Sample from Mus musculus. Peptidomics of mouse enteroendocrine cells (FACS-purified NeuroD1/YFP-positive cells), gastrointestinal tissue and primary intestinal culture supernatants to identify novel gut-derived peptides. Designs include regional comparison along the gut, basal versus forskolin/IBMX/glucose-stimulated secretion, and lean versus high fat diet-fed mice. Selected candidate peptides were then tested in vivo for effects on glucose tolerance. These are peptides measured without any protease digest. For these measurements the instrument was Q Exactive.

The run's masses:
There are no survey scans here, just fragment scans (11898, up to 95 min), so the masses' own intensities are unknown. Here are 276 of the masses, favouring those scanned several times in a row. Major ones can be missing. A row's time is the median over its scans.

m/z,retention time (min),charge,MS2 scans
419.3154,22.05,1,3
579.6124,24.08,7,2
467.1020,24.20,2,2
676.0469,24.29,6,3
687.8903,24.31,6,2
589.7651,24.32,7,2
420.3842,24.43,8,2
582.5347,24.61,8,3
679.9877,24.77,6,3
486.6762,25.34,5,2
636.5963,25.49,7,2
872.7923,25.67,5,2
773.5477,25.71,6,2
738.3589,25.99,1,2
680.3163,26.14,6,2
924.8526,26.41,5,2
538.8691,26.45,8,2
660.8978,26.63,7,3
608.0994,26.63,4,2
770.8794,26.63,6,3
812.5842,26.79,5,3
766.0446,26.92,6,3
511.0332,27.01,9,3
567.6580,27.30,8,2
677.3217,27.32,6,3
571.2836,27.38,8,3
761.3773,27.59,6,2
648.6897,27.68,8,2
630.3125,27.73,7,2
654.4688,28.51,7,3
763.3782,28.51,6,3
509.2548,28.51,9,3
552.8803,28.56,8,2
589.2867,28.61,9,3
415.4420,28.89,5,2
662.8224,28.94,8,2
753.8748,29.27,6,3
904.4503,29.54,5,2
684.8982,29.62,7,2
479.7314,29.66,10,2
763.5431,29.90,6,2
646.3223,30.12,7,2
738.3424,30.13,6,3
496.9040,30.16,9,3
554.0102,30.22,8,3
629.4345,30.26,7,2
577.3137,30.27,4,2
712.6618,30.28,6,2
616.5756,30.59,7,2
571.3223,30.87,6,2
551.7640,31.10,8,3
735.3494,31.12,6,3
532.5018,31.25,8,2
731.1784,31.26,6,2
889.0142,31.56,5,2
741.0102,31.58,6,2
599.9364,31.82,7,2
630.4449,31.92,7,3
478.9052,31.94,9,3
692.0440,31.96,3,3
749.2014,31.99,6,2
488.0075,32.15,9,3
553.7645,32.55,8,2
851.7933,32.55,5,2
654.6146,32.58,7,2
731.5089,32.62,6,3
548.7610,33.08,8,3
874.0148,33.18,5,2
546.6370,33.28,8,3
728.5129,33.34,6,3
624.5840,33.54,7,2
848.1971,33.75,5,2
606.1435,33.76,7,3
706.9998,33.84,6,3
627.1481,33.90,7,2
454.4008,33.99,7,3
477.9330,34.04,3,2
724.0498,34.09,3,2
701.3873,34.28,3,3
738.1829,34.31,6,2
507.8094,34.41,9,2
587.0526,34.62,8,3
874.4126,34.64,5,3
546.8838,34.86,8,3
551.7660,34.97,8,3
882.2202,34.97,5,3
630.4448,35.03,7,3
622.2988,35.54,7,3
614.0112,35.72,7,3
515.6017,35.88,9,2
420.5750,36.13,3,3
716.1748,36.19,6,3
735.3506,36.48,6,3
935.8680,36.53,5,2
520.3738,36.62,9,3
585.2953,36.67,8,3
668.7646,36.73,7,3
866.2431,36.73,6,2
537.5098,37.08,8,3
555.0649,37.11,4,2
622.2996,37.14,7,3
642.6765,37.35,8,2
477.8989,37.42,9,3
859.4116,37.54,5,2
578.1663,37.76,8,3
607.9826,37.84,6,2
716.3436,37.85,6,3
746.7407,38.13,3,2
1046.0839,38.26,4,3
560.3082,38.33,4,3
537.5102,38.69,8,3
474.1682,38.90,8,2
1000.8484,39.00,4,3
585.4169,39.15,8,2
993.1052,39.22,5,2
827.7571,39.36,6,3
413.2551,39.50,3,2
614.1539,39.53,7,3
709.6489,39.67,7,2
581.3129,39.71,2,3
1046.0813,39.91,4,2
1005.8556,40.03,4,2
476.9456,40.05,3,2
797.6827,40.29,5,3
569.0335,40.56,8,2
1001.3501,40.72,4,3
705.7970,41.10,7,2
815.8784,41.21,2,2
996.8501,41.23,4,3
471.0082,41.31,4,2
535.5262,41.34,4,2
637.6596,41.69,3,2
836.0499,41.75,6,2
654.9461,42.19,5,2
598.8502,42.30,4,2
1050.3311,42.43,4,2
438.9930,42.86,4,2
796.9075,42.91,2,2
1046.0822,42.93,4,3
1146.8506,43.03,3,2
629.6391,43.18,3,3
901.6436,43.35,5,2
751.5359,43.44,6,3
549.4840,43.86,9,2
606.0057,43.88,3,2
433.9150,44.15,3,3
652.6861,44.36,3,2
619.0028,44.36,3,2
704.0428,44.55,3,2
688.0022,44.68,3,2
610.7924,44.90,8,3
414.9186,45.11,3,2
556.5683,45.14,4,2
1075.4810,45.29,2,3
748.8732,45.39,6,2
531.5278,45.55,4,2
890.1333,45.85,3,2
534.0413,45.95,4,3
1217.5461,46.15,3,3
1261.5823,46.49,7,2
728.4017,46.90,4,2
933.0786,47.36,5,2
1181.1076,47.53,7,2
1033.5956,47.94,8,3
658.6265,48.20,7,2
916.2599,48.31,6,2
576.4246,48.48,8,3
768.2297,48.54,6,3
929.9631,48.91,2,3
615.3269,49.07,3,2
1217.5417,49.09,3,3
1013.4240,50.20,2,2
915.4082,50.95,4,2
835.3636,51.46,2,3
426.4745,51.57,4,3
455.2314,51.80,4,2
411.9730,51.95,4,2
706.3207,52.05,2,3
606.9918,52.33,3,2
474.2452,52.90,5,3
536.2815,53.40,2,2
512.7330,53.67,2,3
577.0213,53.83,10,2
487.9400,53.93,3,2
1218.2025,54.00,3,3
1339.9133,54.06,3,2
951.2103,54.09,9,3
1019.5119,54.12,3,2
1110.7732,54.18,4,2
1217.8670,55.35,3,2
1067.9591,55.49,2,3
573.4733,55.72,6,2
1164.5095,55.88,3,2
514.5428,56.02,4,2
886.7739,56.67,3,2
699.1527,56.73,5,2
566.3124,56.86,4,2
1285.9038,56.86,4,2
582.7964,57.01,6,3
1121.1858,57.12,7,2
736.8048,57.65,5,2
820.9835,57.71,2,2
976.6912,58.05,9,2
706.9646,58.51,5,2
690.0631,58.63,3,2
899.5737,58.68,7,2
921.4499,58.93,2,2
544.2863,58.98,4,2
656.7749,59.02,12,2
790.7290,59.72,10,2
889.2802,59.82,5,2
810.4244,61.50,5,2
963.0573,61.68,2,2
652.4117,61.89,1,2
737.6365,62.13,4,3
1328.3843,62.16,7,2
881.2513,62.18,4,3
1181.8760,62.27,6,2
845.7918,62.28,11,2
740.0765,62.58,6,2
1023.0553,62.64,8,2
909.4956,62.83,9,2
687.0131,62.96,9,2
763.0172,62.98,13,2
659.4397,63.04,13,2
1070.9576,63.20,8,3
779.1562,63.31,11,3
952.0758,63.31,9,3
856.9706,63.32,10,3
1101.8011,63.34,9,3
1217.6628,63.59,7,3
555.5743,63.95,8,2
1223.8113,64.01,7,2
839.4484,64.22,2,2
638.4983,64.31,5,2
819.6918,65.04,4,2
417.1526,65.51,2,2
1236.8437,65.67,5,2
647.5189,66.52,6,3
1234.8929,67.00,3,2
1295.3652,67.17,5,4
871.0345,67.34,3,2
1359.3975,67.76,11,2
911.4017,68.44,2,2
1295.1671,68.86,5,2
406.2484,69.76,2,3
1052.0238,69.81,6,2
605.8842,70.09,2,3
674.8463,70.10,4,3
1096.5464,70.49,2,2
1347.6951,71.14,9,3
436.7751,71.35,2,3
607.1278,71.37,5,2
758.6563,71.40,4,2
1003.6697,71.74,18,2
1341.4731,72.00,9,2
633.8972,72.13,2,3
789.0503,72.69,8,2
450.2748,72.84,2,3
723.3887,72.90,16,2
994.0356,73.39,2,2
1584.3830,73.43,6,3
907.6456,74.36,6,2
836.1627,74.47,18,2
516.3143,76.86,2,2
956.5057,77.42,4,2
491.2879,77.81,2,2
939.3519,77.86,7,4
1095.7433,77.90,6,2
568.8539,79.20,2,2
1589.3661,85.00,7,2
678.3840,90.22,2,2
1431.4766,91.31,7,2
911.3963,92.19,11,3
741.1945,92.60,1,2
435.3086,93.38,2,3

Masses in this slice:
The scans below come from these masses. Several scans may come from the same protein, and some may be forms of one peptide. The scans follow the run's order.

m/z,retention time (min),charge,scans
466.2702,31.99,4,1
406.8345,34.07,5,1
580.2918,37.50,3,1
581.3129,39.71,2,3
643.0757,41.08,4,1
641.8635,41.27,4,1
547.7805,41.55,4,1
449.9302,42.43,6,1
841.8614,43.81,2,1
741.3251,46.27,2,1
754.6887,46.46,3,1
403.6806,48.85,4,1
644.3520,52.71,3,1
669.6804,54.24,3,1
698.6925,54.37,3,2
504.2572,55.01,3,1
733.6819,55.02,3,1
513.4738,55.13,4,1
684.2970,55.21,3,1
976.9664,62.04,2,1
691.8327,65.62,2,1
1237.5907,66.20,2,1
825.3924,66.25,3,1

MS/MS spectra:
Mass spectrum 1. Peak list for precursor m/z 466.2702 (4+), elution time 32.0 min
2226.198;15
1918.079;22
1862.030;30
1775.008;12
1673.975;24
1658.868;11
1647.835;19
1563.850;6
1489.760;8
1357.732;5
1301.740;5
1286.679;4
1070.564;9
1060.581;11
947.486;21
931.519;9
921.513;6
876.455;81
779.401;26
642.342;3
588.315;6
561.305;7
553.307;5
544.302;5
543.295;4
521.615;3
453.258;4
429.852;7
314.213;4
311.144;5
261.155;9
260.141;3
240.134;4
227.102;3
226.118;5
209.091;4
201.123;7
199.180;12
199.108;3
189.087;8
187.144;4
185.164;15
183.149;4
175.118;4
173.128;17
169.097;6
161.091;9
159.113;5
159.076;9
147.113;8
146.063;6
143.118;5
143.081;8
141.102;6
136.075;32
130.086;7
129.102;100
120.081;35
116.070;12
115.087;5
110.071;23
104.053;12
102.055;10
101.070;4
Interpreted peaks:
* 102.055 = imm. E
* 104.053 = imm. M
* 136.075 = imm. Y
* 161.091 = a2
* 189.087 = b2
* 199.108 = y3 2+
* 543.295 = b5-H2O
* 553.307 = y4
* 561.305 = b5
* 779.401 = y6
* 876.455 = y7
* 947.486 = y8
* 1060.581 = y9
* 1301.740 = y11
* 1673.975 = y14
* 1775.008 = y15
Best hit: STMKIKIIAPPERKYS
Est. probability: 99%
Other possibilities: none

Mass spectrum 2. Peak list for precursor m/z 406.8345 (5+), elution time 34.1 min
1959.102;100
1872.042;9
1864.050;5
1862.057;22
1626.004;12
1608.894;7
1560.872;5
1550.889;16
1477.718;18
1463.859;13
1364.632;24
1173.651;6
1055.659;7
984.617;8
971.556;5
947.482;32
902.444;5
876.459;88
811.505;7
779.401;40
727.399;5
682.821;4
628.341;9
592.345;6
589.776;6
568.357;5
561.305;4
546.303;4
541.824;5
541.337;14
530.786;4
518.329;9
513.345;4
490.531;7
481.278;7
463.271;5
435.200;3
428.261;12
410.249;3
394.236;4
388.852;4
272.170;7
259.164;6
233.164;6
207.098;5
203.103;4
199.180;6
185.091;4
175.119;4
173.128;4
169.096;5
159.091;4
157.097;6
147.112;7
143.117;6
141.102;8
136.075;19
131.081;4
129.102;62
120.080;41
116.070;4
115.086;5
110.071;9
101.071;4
Relative to scan 1, this peptide measures about 168.08 Da heavier. Shared peaks include that scan's y6, y7 and y8.
Interpreted peaks:
* 136.075 = imm. Y
* 141.102 = a2
* 157.097 = internal PS-CO
* 169.096 = b2
* 185.091 = internal PS
* 530.786 = y9 2+
* 592.345 = y15 3+
* 779.401 = y6
* 876.459 = y7
* 947.482 = y8
* 971.556 = y17-NH3 2+
* 1173.651 = y10
* 1862.057 = y16
* 1959.102 = y17
Best hit: APSTMKIKIIAPPERKYS
Est. probability: 90%
Other possibilities: none

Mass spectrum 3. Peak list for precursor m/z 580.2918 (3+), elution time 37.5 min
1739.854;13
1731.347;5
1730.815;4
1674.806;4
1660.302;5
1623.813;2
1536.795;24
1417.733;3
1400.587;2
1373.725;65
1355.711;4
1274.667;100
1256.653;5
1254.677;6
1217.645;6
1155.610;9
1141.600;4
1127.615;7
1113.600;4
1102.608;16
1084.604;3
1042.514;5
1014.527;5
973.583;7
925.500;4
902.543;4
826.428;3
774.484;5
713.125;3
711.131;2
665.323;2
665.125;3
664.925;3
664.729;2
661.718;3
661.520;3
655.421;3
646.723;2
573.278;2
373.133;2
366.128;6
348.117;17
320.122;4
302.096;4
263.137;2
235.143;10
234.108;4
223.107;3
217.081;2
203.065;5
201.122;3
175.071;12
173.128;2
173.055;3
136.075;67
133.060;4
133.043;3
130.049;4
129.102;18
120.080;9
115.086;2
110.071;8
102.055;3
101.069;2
Interpreted peaks:
* 101.069 = imm. Q
* 102.055 = y1-H2O
* 136.075 = imm. Y
* 173.055 = internal GD
* 175.071 = a2
* 203.065 = b2
* 235.143 = internal YV-CO
* 263.137 = internal YV
* 302.096 = internal GDE
* 348.117 = b3-H2O
* 366.128 = b3
* 373.133 = internal GDEA
* 774.484 = y7
* 902.543 = y8
* 973.583 = y9
* 1084.604 = y10-H2O
* 1102.608 = y10
* 1217.645 = y11
* 1256.653 = y12-H2O
* 1274.667 = y12
* 1355.711 = y13-H2O
* 1373.725 = y13
* 1536.795 = y14
* 1623.813 = y15
Best hit: DSYVGDEAQSKRGILT
Est. probability: 99%
Other possibilities: none

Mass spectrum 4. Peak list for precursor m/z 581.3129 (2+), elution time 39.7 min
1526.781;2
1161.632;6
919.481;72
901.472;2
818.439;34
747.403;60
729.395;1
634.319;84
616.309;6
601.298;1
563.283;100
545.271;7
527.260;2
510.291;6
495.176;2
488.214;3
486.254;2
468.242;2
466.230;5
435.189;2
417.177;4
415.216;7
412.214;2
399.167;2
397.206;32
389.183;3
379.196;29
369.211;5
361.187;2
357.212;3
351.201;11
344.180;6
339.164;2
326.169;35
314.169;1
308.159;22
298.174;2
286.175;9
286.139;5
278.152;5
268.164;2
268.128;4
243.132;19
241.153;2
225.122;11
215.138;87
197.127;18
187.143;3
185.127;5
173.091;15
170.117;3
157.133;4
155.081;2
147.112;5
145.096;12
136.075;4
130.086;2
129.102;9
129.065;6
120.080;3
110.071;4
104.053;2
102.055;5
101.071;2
Interpreted peaks:
* 102.055 = a1
* 104.053 = imm. M
* 129.102 = y1-H2O
* 130.086 = y1-NH3
* 145.096 = internal TA-CO
* 147.112 = y1
* 155.081 = internal TA-H2O
* 157.133 = internal AL-CO
* 173.091 = internal TA
* 185.127 = internal AL
* 215.138 = a2
* 225.122 = b2-H2O
* 243.132 = b2
* 268.128 = internal PST-H2O
* 268.164 = internal ITA-H2O
* 278.152 = y2
* 286.139 = internal PST
* 286.175 = internal ITA
* 326.169 = b3-H2O
* 344.180 = b3
* 357.212 = internal TALA
* 361.187 = y3-H2O
* 369.211 = internal LAPS
* 379.196 = y3
* 397.206 = b4-H2O
* 415.216 = b4
* 417.177 = internal PSTM
* 466.230 = y4
* 510.291 = b5-H2O
* 545.271 = y5-H2O
* 563.283 = y5
* 616.309 = y6-H2O
* 634.319 = y6
* 729.395 = y7-H2O
* 747.403 = y7
* 818.439 = y8
* 901.472 = y9-H2O
* 919.481 = y9
Best hit: EITALAPSTMK
Est. probability: 99%
Other possibilities: none

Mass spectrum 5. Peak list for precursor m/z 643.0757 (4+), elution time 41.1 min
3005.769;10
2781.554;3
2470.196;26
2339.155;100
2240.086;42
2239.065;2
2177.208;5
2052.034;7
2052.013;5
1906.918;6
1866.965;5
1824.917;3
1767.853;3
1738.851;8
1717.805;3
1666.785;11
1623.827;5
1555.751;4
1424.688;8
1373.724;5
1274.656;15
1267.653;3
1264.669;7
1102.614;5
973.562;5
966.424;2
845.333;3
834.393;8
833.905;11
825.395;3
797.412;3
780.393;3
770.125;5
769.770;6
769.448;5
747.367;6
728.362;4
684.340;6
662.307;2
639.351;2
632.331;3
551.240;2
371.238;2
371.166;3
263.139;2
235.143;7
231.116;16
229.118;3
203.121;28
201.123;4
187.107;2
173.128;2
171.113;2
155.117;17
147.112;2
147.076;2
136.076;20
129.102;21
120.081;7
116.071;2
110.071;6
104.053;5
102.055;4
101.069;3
Relative to scan 3, the neutral mass is about 830.42 Da heavier. Recurring here: scan 3's y9, y10, y12, y13 and y15.
Interpreted peaks:
* 102.055 = y1-H2O
* 104.053 = imm. M
* 136.076 = imm. Y
* 171.113 = internal GI
* 203.121 = a2
* 231.116 = b2
* 235.143 = internal YV-CO
* 263.139 = internal YV
* 728.362 = y20 3+
* 747.367 = y21 3+
* 780.393 = y22 3+
* 973.562 = y9
* 1102.614 = y10
* 1274.656 = y12
* 1373.724 = y13
* 1623.827 = y15
* 1738.851 = y16
* 1866.965 = y17
* 2052.034 = y19
* 2240.086 = y21
* 2339.155 = y22
* 2470.196 = y23
Best hit: VMVGMGQKDSYVGDEAQSKRGILT
Est. probability: 99%
Other possibilities: none

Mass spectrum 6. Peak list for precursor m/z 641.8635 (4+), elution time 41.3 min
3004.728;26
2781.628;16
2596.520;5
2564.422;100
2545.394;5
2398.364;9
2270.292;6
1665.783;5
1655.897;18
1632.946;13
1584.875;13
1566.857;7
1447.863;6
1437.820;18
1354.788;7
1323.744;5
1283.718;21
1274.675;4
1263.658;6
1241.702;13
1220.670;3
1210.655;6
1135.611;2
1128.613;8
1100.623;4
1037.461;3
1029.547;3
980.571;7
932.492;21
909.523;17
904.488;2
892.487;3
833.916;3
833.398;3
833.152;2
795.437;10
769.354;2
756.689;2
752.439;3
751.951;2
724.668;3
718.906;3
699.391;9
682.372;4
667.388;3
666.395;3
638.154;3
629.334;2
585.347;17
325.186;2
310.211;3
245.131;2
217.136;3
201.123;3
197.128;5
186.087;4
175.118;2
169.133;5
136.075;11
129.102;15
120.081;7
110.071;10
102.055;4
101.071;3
Interpreted peaks:
* 102.055 = imm. E
* 110.071 = imm. H
* 169.133 = internal PV-CO
* 175.118 = y1
* 186.087 = internal AN
* 197.128 = internal PV
* 310.211 = internal PVL
* 325.186 = b6-NH3 2+
* 585.347 = y5
* 666.395 = b6
* 682.372 = y6-NH3
* 699.391 = y6
* 718.906 = y13 2+
* 795.437 = b7
* 892.487 = y8-NH3
* 909.523 = y8
* 932.492 = b8
* 980.571 = y9
* 1029.547 = b9
* 1100.623 = a10
* 1128.613 = b10
* 1210.655 = y11
* 1241.702 = b11
* 1323.744 = y12
* 1354.788 = b12
* 1437.820 = b13-H2O
* 1566.857 = b14-H2O
* 1584.875 = b14
* 1632.946 = y15
* 1655.897 = b15
* 2564.422 = parent
Best hit: LRVAPEEHPVLLTEAPLNPKANR
Est. probability: 99%
Other possibilities: none

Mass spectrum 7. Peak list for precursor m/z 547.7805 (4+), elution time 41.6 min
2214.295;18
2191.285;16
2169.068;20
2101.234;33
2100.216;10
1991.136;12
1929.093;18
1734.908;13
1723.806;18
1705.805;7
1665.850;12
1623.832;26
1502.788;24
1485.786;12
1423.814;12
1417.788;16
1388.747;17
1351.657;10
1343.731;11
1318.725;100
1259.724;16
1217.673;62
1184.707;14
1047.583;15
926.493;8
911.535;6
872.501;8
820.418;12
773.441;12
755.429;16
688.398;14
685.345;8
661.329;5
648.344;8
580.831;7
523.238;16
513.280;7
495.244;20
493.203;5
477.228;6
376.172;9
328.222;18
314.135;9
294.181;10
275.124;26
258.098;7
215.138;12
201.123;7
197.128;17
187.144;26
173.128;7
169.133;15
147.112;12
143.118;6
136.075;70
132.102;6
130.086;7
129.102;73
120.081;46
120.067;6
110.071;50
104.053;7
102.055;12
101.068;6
Interpreted peaks:
* 102.055 = imm. E
* 110.071 = imm. H
* 120.081 = imm. F
* 132.102 = y1
* 136.075 = imm. Y
* 275.124 = b2
* 328.222 = y3
* 376.172 = b3
* 493.203 = internal PEEH
* 495.244 = a4
* 513.280 = internal NELR
* 523.238 = b4
* 820.418 = y7
* 1351.657 = b11-NH3
* 1388.747 = y12
* 1502.788 = y13
* 1665.850 = y14
* 1705.805 = b14-H2O
* 1723.806 = b14
Best hit: HHTFYNELRVAPEEHPVL
Est. probability: 99%
Other possibilities: none

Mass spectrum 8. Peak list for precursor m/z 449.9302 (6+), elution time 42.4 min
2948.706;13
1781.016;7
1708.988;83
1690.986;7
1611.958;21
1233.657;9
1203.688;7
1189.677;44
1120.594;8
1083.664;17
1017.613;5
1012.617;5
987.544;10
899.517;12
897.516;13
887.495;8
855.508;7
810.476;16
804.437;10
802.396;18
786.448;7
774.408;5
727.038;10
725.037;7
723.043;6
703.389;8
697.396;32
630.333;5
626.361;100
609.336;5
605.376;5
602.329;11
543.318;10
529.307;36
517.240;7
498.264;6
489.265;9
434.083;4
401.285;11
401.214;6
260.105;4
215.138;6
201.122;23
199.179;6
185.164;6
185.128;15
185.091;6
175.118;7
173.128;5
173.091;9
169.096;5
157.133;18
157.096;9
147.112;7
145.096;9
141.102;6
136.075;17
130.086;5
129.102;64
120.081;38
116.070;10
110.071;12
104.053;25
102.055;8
Interpreted peaks:
* 102.055 = imm. E
* 104.053 = imm. M
* 129.102 = y1-H2O
* 130.086 = y1-NH3
* 147.112 = y1
* 260.105 = b2
* 517.240 = b4
* 529.307 = y4
* 602.329 = a5
* 609.336 = y5-NH3
* 626.361 = y5
* 630.333 = b5
* 697.396 = y6
* 810.476 = y7
* 1611.958 = y14
* 1690.986 = y15-H2O
* 1708.988 = y15
Best hit: MQKEITALAPSTMKIKIIAPPERK
Est. probability: 90%
Other possibilities: none

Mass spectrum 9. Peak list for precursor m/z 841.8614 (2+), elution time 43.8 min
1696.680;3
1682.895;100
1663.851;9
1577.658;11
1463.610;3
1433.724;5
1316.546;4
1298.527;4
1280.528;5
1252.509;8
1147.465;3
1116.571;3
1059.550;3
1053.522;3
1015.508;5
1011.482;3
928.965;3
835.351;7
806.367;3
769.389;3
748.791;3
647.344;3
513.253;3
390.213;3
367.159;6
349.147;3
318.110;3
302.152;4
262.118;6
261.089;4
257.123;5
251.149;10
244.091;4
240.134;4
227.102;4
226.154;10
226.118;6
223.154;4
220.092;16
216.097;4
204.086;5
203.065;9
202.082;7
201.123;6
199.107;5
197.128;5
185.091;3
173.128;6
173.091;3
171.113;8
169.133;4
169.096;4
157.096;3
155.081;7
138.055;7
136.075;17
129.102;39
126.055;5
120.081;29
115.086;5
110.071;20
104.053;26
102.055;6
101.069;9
Interpreted peaks:
* 102.055 = imm. E
* 104.053 = imm. M
* 110.071 = imm. H
* 120.081 = imm. F
* 171.113 = b2
* 202.082 = y2-H2O
* 203.065 = y2-NH3
* 220.092 = y2
* 302.152 = b3
* 318.110 = internal GME
* 349.147 = y3-H2O
* 367.159 = y3
* 835.351 = y7
* 1147.465 = y10-H2O
* 1252.509 = y11
* 1298.527 = b12-H2O
* 1316.546 = b12
* 1463.610 = b13
* 1577.658 = b14
Best hit: LGMESC[Carbamidomethyl]GIHETTFNS
Est. probability: 99%
Other possibilities: none

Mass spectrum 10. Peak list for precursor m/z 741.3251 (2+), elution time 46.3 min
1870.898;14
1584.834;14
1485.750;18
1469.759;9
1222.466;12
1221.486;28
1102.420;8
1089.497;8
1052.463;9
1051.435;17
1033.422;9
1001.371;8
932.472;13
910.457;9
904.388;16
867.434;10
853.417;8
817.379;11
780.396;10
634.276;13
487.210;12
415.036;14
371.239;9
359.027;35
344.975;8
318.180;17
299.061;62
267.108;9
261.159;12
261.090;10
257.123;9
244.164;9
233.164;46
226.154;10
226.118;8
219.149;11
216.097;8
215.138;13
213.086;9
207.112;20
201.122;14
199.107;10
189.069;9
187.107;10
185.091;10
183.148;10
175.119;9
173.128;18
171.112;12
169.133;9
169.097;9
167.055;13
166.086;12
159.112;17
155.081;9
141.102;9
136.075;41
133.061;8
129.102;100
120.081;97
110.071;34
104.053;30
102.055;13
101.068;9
Interpreted peaks:
* 102.055 = y1-H2O
* 104.053 = imm. M
* 110.071 = imm. H
* 120.081 = imm. F
* 233.164 = a2
* 261.159 = b2
* 318.180 = b3
* 487.210 = y4
* 904.388 = y8
* 1033.422 = y9
* 1221.486 = y11
Best hit: FLGMESC[Carbamidomethyl]GIHETT
Est. probability: 85%
Other possibilities: none

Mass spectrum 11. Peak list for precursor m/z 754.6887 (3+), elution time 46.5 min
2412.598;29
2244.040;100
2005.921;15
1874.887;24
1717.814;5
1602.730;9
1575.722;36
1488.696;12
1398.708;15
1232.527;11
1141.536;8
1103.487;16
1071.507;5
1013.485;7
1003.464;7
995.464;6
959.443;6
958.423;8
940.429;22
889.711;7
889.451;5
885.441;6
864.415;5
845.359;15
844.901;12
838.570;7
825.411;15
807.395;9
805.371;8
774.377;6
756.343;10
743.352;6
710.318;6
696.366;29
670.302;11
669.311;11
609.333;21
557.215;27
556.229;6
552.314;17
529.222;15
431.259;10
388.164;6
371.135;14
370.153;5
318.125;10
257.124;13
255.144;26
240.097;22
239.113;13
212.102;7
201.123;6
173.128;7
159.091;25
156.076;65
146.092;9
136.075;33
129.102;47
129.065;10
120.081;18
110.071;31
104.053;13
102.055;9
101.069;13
Interpreted peaks:
* 101.069 = a1
* 102.055 = imm. E
* 104.053 = imm. M
* 110.071 = imm. H
* 136.075 = imm. Y
* 156.076 = y1
* 159.091 = imm. W
* 173.128 = internal IS-CO
* 201.123 = internal IS
* 239.113 = b2-H2O
* 240.097 = b2-NH3
* 255.144 = y2
* 257.124 = b2
* 318.125 = internal MW
* 370.153 = b3-H2O
* 371.135 = b3-NH3
* 388.164 = b3
* 552.314 = y5
* 556.229 = b4-H2O
* 557.215 = b4-NH3
* 609.333 = y6
* 669.311 = b5-H2O
* 670.302 = b5-NH3
* 696.366 = y7
* 710.318 = b11-H2O 2+
* 756.343 = b6-H2O
* 807.395 = y8-H2O
* 825.411 = y8
* 844.901 = y15 2+
* 940.429 = y9
* 995.464 = b17-H2O 2+
* 1003.464 = y17 2+
* 1013.485 = b8-NH3
* 1103.487 = y10
* 1141.536 = b9-H2O
* 1232.527 = y11
* 1488.696 = y13
* 1575.722 = y14
* 1874.887 = y16
* 2005.921 = y17
Best hit: QQMWISKQEYDESGPSIVH
Est. probability: 99%
Other possibilities: none

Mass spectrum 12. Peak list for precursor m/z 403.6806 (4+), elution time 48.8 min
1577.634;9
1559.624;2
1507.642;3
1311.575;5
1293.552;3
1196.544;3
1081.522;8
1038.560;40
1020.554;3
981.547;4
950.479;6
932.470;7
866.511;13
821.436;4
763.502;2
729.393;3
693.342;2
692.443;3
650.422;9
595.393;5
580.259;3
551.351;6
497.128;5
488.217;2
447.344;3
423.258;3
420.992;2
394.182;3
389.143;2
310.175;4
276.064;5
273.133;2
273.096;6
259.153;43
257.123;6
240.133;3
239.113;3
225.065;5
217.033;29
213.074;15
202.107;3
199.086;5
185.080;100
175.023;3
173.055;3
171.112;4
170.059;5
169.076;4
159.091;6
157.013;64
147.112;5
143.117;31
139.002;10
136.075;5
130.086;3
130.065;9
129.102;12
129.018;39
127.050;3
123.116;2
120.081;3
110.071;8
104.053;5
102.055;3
Interpreted peaks:
* 102.055 = y1-H2O
* 104.053 = imm. M
* 110.071 = imm. H
* 159.091 = imm. W
* 239.113 = y2-H2O
* 257.123 = y2
* 273.133 = a2
* 394.182 = y3
* 580.259 = y4
* 693.342 = y5
* 821.436 = y6
* 932.470 = y7-H2O
* 950.479 = y7
* 1081.522 = y8
* 1196.544 = y9
* 1293.552 = y10-H2O
* 1311.575 = y10
Best hit: NWDDMEKIWHHT
Est. probability: 90%
Other possibilities: none

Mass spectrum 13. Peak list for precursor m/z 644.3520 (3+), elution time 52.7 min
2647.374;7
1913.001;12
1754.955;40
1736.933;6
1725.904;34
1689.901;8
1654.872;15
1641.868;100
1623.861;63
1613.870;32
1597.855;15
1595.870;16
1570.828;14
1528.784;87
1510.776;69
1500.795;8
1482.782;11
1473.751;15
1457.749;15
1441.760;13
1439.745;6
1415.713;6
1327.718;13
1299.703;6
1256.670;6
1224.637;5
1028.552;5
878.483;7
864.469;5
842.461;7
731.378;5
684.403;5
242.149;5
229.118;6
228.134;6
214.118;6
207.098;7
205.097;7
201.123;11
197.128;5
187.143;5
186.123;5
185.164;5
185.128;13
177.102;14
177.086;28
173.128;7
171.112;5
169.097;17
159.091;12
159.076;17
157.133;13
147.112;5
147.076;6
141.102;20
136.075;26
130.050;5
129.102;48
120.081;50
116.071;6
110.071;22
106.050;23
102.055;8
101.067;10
Interpreted peaks:
* 102.055 = imm. E
* 106.050 = y1
* 136.075 = imm. Y
* 141.102 = a2
* 157.133 = internal LA-CO
* 159.076 = y2-H2O
* 159.091 = imm. W
* 169.097 = b2
* 171.112 = internal IG
* 173.128 = internal SI-CO
* 177.086 = y2
* 185.128 = internal LA
* 201.123 = internal SI
* 228.134 = internal IGG
* 842.461 = b7
* 1028.552 = b9
* 1327.718 = b11
* 1441.760 = b13
* 1500.795 = a14
* 1510.776 = b14-H2O
* 1528.784 = b14
* 1613.870 = a15
* 1623.861 = b15-H2O
* 1641.868 = b15
* 1736.933 = b16-H2O
* 1754.955 = b16
Best hit: APPERKYSVWIGGSILAS
Est. probability: 99%
Other possibilities: none

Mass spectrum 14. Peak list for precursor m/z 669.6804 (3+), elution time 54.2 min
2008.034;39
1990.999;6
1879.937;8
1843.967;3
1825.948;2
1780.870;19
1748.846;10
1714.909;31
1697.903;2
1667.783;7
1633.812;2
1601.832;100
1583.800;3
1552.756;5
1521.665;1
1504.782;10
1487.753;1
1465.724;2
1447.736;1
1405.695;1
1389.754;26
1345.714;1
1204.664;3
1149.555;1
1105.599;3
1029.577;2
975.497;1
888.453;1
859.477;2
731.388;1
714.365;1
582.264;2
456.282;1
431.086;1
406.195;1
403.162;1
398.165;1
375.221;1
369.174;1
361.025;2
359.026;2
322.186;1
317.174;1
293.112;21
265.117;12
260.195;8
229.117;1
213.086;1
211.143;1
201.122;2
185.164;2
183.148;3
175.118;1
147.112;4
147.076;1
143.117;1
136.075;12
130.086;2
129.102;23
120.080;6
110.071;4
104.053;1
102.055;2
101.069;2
Interpreted peaks:
* 102.055 = imm. E
* 120.080 = imm. F
* 136.075 = imm. Y
* 175.118 = y1
* 183.148 = internal LP-CO
* 211.143 = internal LP
* 213.086 = internal PD
* 265.117 = a2
* 293.112 = b2
* 322.186 = y2
* 398.165 = internal PDGQ
* 406.195 = b3
* 975.497 = y8-NH3
* 1105.599 = y9
* 1204.664 = y10
* 1389.754 = y12
* 1487.753 = y13-NH3
* 1504.782 = y13
* 1601.832 = y14
* 1697.903 = y15-NH3
* 1714.909 = y15
* 1825.948 = y16-H2O
* 1843.967 = y16
Best hit: YELPDGQVITIGNERFR
Est. probability: 99%
Other possibilities: none

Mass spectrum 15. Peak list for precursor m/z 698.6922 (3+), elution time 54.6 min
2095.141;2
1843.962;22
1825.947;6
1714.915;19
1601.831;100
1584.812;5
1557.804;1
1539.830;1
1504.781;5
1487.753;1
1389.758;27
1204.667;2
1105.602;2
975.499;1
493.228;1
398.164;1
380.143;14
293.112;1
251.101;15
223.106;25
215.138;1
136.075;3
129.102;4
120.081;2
Against scan 14, the neutral mass is about 87.04 Da heavier. The peaks in common include scan 14's y9, y10, y12, y13, y14, y15 and y16. Shifted by that mass: scan 14's b2 to 380.143 (b3 here), b3 to 493.228 (b4 here).
Interpreted peaks:
* 120.081 = imm. F
* 136.075 = imm. Y
* 215.138 = internal IT
* 223.106 = a2
* 251.101 = b2
* 293.112 = internal YE
* 380.143 = b3
* 398.164 = internal PDGQ
* 493.228 = b4
* 975.499 = y8-NH3
* 1105.602 = y9
* 1204.667 = y10
* 1389.758 = y12
* 1504.781 = y13
* 1584.812 = y14-NH3
* 1601.831 = y14
* 1714.915 = y15
* 1825.947 = y16-H2O
* 1843.962 = y16
Best hit: SYELPDGQVITIGNERFR
Est. probability: 90%
Other possibilities: none

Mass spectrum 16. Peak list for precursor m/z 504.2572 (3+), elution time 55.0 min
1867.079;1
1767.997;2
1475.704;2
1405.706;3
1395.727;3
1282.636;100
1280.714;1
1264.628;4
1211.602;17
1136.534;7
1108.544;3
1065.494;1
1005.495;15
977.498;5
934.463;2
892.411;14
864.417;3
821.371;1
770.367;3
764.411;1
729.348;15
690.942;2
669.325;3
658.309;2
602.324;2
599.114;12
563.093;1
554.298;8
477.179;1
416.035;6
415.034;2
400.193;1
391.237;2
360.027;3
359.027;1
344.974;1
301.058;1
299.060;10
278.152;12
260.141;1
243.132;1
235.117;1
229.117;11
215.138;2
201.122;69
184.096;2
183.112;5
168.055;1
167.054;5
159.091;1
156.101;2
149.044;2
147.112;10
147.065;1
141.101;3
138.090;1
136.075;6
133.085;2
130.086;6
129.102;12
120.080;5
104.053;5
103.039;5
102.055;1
Interpreted peaks:
* 104.053 = imm. M
* 129.102 = y1-H2O
* 130.086 = y1-NH3
* 136.075 = imm. Y
* 147.112 = y1
* 201.122 = a2
* 215.138 = internal LT
* 229.117 = b2
* 260.141 = y2-H2O
* 278.152 = y2
* 391.237 = y3
* 400.193 = internal AGRD
* 554.298 = y4
* 669.325 = y5
* 770.367 = y6
* 1211.602 = y10
* 1264.628 = y11-H2O
* 1282.636 = y11
* 1395.727 = y12
Best hit: DLAGRDLTDYLMK
Est. probability: 99%
Other possibilities: none

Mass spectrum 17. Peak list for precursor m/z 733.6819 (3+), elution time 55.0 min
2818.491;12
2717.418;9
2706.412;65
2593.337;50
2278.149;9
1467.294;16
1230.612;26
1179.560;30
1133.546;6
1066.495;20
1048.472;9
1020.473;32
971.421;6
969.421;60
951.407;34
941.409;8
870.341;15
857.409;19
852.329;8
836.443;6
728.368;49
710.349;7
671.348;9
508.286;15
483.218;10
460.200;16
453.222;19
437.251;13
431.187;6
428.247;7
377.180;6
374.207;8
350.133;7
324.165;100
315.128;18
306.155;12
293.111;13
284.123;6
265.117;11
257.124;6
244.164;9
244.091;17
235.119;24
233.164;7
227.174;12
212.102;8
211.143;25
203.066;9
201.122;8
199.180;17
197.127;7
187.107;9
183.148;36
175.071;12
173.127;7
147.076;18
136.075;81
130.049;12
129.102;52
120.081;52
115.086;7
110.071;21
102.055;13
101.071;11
Interpreted peaks:
* 102.055 = imm. E
* 110.071 = imm. H
* 136.075 = imm. Y
* 173.127 = internal VT-CO
* 175.071 = a2
* 183.148 = internal PI-CO
* 197.127 = internal VP
* 201.122 = internal VT
* 203.066 = b2
* 211.143 = internal PI
* 235.119 = internal PH
* 265.117 = internal YE-CO
* 293.111 = internal YE
* 306.155 = y3-H2O
* 324.165 = y3
* 350.133 = internal YEG
* 374.207 = internal PIY
* 437.251 = y4
* 508.286 = y5
* 671.348 = y6
* 728.368 = y7
* 857.409 = y8
* 951.407 = b10-H2O
* 969.421 = b10
* 1020.473 = y9
* 1048.472 = b11-H2O
* 1133.546 = y10
* 1179.560 = b12
* 1230.612 = y11
Best hit: DSGDGVTHTVPIYEGYALPHA
Est. probability: 99%
Other possibilities: none

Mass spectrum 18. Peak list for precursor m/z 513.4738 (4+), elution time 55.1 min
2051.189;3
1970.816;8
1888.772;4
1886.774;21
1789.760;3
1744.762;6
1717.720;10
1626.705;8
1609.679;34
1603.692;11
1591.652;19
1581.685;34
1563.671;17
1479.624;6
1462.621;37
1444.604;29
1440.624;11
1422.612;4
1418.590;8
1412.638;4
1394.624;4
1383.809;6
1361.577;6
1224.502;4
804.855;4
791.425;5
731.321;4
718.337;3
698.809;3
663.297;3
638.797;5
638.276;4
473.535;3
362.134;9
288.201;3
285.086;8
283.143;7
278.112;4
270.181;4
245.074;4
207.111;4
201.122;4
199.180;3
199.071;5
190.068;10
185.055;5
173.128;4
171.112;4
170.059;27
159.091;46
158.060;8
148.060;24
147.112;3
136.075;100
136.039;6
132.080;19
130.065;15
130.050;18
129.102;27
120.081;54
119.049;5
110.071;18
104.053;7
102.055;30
Interpreted peaks:
* 102.055 = imm. E
* 104.053 = imm. M
* 110.071 = imm. H
* 120.081 = imm. F
* 130.050 = y1-H2O
* 136.075 = imm. Y
* 148.060 = y1
* 159.091 = imm. W
* 245.074 = y2-NH3
* 278.112 = internal YN
* 731.321 = b11-H2O 2+
* 804.855 = b12-H2O 2+
* 1224.502 = b9-NH3
* 1361.577 = b10-NH3
* 1462.621 = b11-NH3
* 1479.624 = b11
* 1609.679 = b12-NH3
* 1626.705 = b12
* 1789.760 = b13
* 1886.774 = b14-NH3
Best hit: WDDMEKIWHHTFYNE
Est. probability: 90%
Other possibilities: none

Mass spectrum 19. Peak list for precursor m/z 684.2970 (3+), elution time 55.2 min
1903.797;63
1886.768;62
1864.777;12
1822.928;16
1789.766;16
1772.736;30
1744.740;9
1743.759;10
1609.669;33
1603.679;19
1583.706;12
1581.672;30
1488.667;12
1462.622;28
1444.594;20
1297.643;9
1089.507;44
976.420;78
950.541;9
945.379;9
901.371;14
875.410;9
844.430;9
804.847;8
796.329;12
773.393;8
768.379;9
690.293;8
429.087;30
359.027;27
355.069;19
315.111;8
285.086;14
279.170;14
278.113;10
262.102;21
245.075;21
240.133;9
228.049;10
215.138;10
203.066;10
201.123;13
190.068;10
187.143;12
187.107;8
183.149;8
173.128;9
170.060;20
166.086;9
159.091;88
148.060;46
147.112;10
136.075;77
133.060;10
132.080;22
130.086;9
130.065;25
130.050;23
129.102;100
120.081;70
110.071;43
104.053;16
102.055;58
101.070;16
Interpreted peaks:
* 102.055 = imm. E
* 104.053 = imm. M
* 110.071 = imm. H
* 120.081 = imm. F
* 130.050 = y1-H2O
* 136.075 = imm. Y
* 148.060 = y1
* 159.091 = imm. W
* 245.075 = y2-NH3
* 262.102 = y2
* 278.113 = internal YN
* 804.847 = b12-H2O 2+
* 901.371 = b7-NH3
* 1462.622 = b11-NH3
* 1609.669 = b12-NH3
* 1772.736 = b13-NH3
* 1789.766 = b13
* 1864.777 = y14
* 1886.768 = b14-NH3
* 1903.797 = b14
Best hit: WDDMEKIWHHTFYNE
Est. probability: 60%
Other possibilities: none

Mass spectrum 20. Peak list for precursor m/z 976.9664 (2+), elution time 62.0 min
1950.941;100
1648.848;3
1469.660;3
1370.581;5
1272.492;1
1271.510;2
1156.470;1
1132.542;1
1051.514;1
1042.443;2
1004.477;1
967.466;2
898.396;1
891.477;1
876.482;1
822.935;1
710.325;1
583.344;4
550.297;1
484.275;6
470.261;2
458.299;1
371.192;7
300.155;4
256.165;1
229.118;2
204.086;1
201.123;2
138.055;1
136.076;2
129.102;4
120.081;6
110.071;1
Interpreted peaks:
* 120.081 = imm. F
* 201.123 = a2
* 229.118 = b2
* 256.165 = internal IAA
* 300.155 = b3
* 371.192 = b4
* 484.275 = b5
* 550.297 = y6
* 583.344 = b6
* 710.325 = y7
* 898.396 = y9
* 1042.443 = y11
* 1271.510 = y13
* 1370.581 = y14
* 1469.660 = y15
Best hit: DIAALVVDNGSGMC[Carbamidomethyl]KAGFAG
Est. probability: 99%
Other possibilities: none

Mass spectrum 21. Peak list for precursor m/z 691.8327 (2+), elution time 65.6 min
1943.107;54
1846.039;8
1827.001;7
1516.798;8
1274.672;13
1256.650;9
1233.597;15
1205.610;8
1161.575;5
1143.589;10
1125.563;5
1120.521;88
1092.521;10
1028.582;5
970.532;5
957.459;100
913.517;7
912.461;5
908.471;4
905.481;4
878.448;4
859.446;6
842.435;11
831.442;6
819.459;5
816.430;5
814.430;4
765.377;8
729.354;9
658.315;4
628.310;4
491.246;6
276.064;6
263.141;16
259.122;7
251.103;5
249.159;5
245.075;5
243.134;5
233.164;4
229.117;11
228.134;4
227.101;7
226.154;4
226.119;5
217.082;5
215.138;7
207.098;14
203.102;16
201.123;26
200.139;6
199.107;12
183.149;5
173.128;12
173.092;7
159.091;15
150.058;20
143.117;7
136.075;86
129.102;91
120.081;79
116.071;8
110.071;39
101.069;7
Relative to scan 16, this peptide measures about 128.10 Da lighter. Recurring here: that scan's b2. Shifted by that mass: scan 16's y2 to 150.058 (y1 here), y3 to 263.141 (y2 here).
Interpreted peaks:
* 136.075 = imm. Y
* 150.058 = y1
* 201.123 = a2
* 229.117 = b2
* 263.141 = y2
* 842.435 = b8
* 957.459 = b9
* 1092.521 = a10
* 1120.521 = b10
* 1205.610 = a11
* 1233.597 = b11
Best hit: DLAGRDLTDYLM
Est. probability: 98%
Other possibilities: none

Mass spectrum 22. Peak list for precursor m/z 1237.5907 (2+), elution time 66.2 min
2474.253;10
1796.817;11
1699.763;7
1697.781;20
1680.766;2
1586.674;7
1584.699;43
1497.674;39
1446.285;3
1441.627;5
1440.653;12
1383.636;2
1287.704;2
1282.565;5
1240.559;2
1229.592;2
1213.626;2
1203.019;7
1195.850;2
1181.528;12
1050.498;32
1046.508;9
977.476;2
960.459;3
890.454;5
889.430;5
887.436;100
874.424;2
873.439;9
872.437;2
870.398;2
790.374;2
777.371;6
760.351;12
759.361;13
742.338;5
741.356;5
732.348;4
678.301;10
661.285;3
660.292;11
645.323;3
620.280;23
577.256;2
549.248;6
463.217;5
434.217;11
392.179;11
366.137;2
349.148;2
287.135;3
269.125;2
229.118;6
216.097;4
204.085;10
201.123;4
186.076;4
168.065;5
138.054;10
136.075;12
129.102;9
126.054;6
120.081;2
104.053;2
Interpreted peaks:
* 104.053 = imm. M
* 136.075 = imm. Y
* 201.123 = a2
* 216.097 = internal NT
* 229.118 = b2
* 269.125 = internal ANT-H2O
* 287.135 = internal ANT
* 349.148 = internal YAN
* 392.179 = b3
* 434.217 = y3
* 463.217 = b4
* 549.248 = y4
* 577.256 = b5
* 620.280 = y5
* 660.292 = b6-H2O
* 661.285 = b6-NH3
* 678.301 = b6
* 759.361 = b7-H2O
* 760.351 = b7-NH3
* 777.371 = b7
* 790.374 = y7
* 870.398 = y8-NH3
* 872.437 = b8-H2O
* 873.439 = b8-NH3
* 887.436 = y8
* 890.454 = b8
* 960.459 = b9-NH3
* 977.476 = b9
* 1050.498 = y9
* 1181.528 = y10
* 1282.565 = y11
* 1383.636 = y12
* 1440.653 = y13
* 1497.674 = y14
* 1584.699 = y15
* 1680.766 = y16-NH3
* 1697.781 = y16
Best hit: DLYANTVLSGGTTMYPGIADRMQ
Est. probability: 99%
Other possibilities: none

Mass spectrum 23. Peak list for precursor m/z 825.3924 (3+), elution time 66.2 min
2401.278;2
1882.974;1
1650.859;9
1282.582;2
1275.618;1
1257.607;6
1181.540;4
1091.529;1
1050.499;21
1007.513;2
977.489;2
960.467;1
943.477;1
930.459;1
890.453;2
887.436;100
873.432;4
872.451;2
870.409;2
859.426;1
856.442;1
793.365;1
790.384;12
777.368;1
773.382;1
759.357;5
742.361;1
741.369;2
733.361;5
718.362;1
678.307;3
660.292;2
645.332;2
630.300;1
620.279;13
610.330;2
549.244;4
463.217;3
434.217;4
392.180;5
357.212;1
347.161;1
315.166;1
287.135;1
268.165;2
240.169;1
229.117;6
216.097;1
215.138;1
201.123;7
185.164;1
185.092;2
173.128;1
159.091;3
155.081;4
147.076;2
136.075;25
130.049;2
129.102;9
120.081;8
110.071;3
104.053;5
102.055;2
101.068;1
The same neutral mass as scan 22, in a different charge state and at about the same time. The peaks in common include that scan's y3, y4, y5, y7, y8, y9, y10 and y11.
Interpreted peaks:
* 104.053 = imm. M
* 130.049 = y1-NH3
* 136.075 = imm. Y
* 147.076 = y1
* 155.081 = internal PG
* 201.123 = a2
* 216.097 = internal NT
* 229.117 = b2
* 268.165 = internal PGI
* 287.135 = internal ANT
* 315.166 = internal NTV
* 357.212 = internal VLSG
* 392.180 = b3
* 434.217 = y3
* 463.217 = b4
* 549.244 = y4
* 610.330 = internal PGIADR
* 620.279 = y5
* 660.292 = b6-H2O
* 678.307 = b6
* 733.361 = y6
* 759.357 = b7-H2O
* 777.368 = b7
* 790.384 = y7
* 870.409 = y8-NH3
* 872.451 = b8-H2O
* 873.432 = b8-NH3
* 887.436 = y8
* 890.453 = b8
* 960.467 = b9-NH3
* 977.489 = b9
* 1050.499 = y9
* 1091.529 = b11
* 1181.540 = y10
* 1275.618 = b13-H2O
* 1282.582 = y11
Best hit: DLYANTVLSGGTTMYPGIADRMQ
Est. probability: 99%
Other possibilities: none

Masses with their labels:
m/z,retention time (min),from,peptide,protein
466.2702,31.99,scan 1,STMKIKIIAPPERKYS,Actb (or a close relative)
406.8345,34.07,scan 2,APSTMKIKIIAPPERKYS,Actb (or a close relative)
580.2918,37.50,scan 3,DSYVGDEAQSKRGILT,Actb (or a close relative)
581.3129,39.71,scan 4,EITALAPSTMK,Actb (or a close relative)
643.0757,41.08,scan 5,VMVGMGQKDSYVGDEAQSKRGILT,Actb (or a close relative)
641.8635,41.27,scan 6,LRVAPEEHPVLLTEAPLNPKANR,Actb (or a close relative)
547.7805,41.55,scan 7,HHTFYNELRVAPEEHPVL,Actb (or a close relative)
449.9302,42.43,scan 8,MQKEITALAPSTMKIKIIAPPERK,Actb (or a close relative)
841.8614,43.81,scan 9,LGMESC[Carbamidomethyl]GIHETTFNS,Actb (or a close relative)
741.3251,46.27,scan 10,FLGMESC[Carbamidomethyl]GIHETT,-
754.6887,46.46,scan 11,QQMWISKQEYDESGPSIVH,Actb (or a close relative)
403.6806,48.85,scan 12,NWDDMEKIWHHT,Actb (or a close relative)
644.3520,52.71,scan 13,APPERKYSVWIGGSILAS,Actb (or a close relative)
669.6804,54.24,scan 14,YELPDGQVITIGNERFR,Actb (or a close relative)
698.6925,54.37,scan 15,SYELPDGQVITIGNERFR,Actb (or a close relative)
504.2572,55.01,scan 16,DLAGRDLTDYLMK,Actb (or a close relative)
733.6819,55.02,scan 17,DSGDGVTHTVPIYEGYALPHA,Actb (or a close relative)
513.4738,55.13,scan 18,WDDMEKIWHHTFYNE,Actb (or a close relative)
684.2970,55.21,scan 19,WDDMEKIWHHTFYNE (uncertain),"Actb (or a close relative), if the peptide is right"
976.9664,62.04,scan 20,DIAALVVDNGSGMC[Carbamidomethyl]KAGFAG,Actb
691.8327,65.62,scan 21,DLAGRDLTDYLM,Actb (or a close relative)
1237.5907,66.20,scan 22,DLYANTVLSGGTTMYPGIADRMQ,Actb (or a close relative)
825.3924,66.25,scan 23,DLYANTVLSGGTTMYPGIADRMQ,Actb (or a close relative)

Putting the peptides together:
- Scans 1, 2, 3, 4, 5, 6, 7, 8, 9, 11, 12, 13, 14, 15, 16, 17, 18, 20, 21, 22 and 23: 20 peptides of Actin, cytoplasmic 1 (Actb, P60710). These scans cover residues 4-23, 43-66, 78-116, 154-174, 179-191, 239-256, 267-281, 292-348 and 353-371 of its 375 residues. 19 of the peptides could also come from a close relative. Scan 19 may belong here too.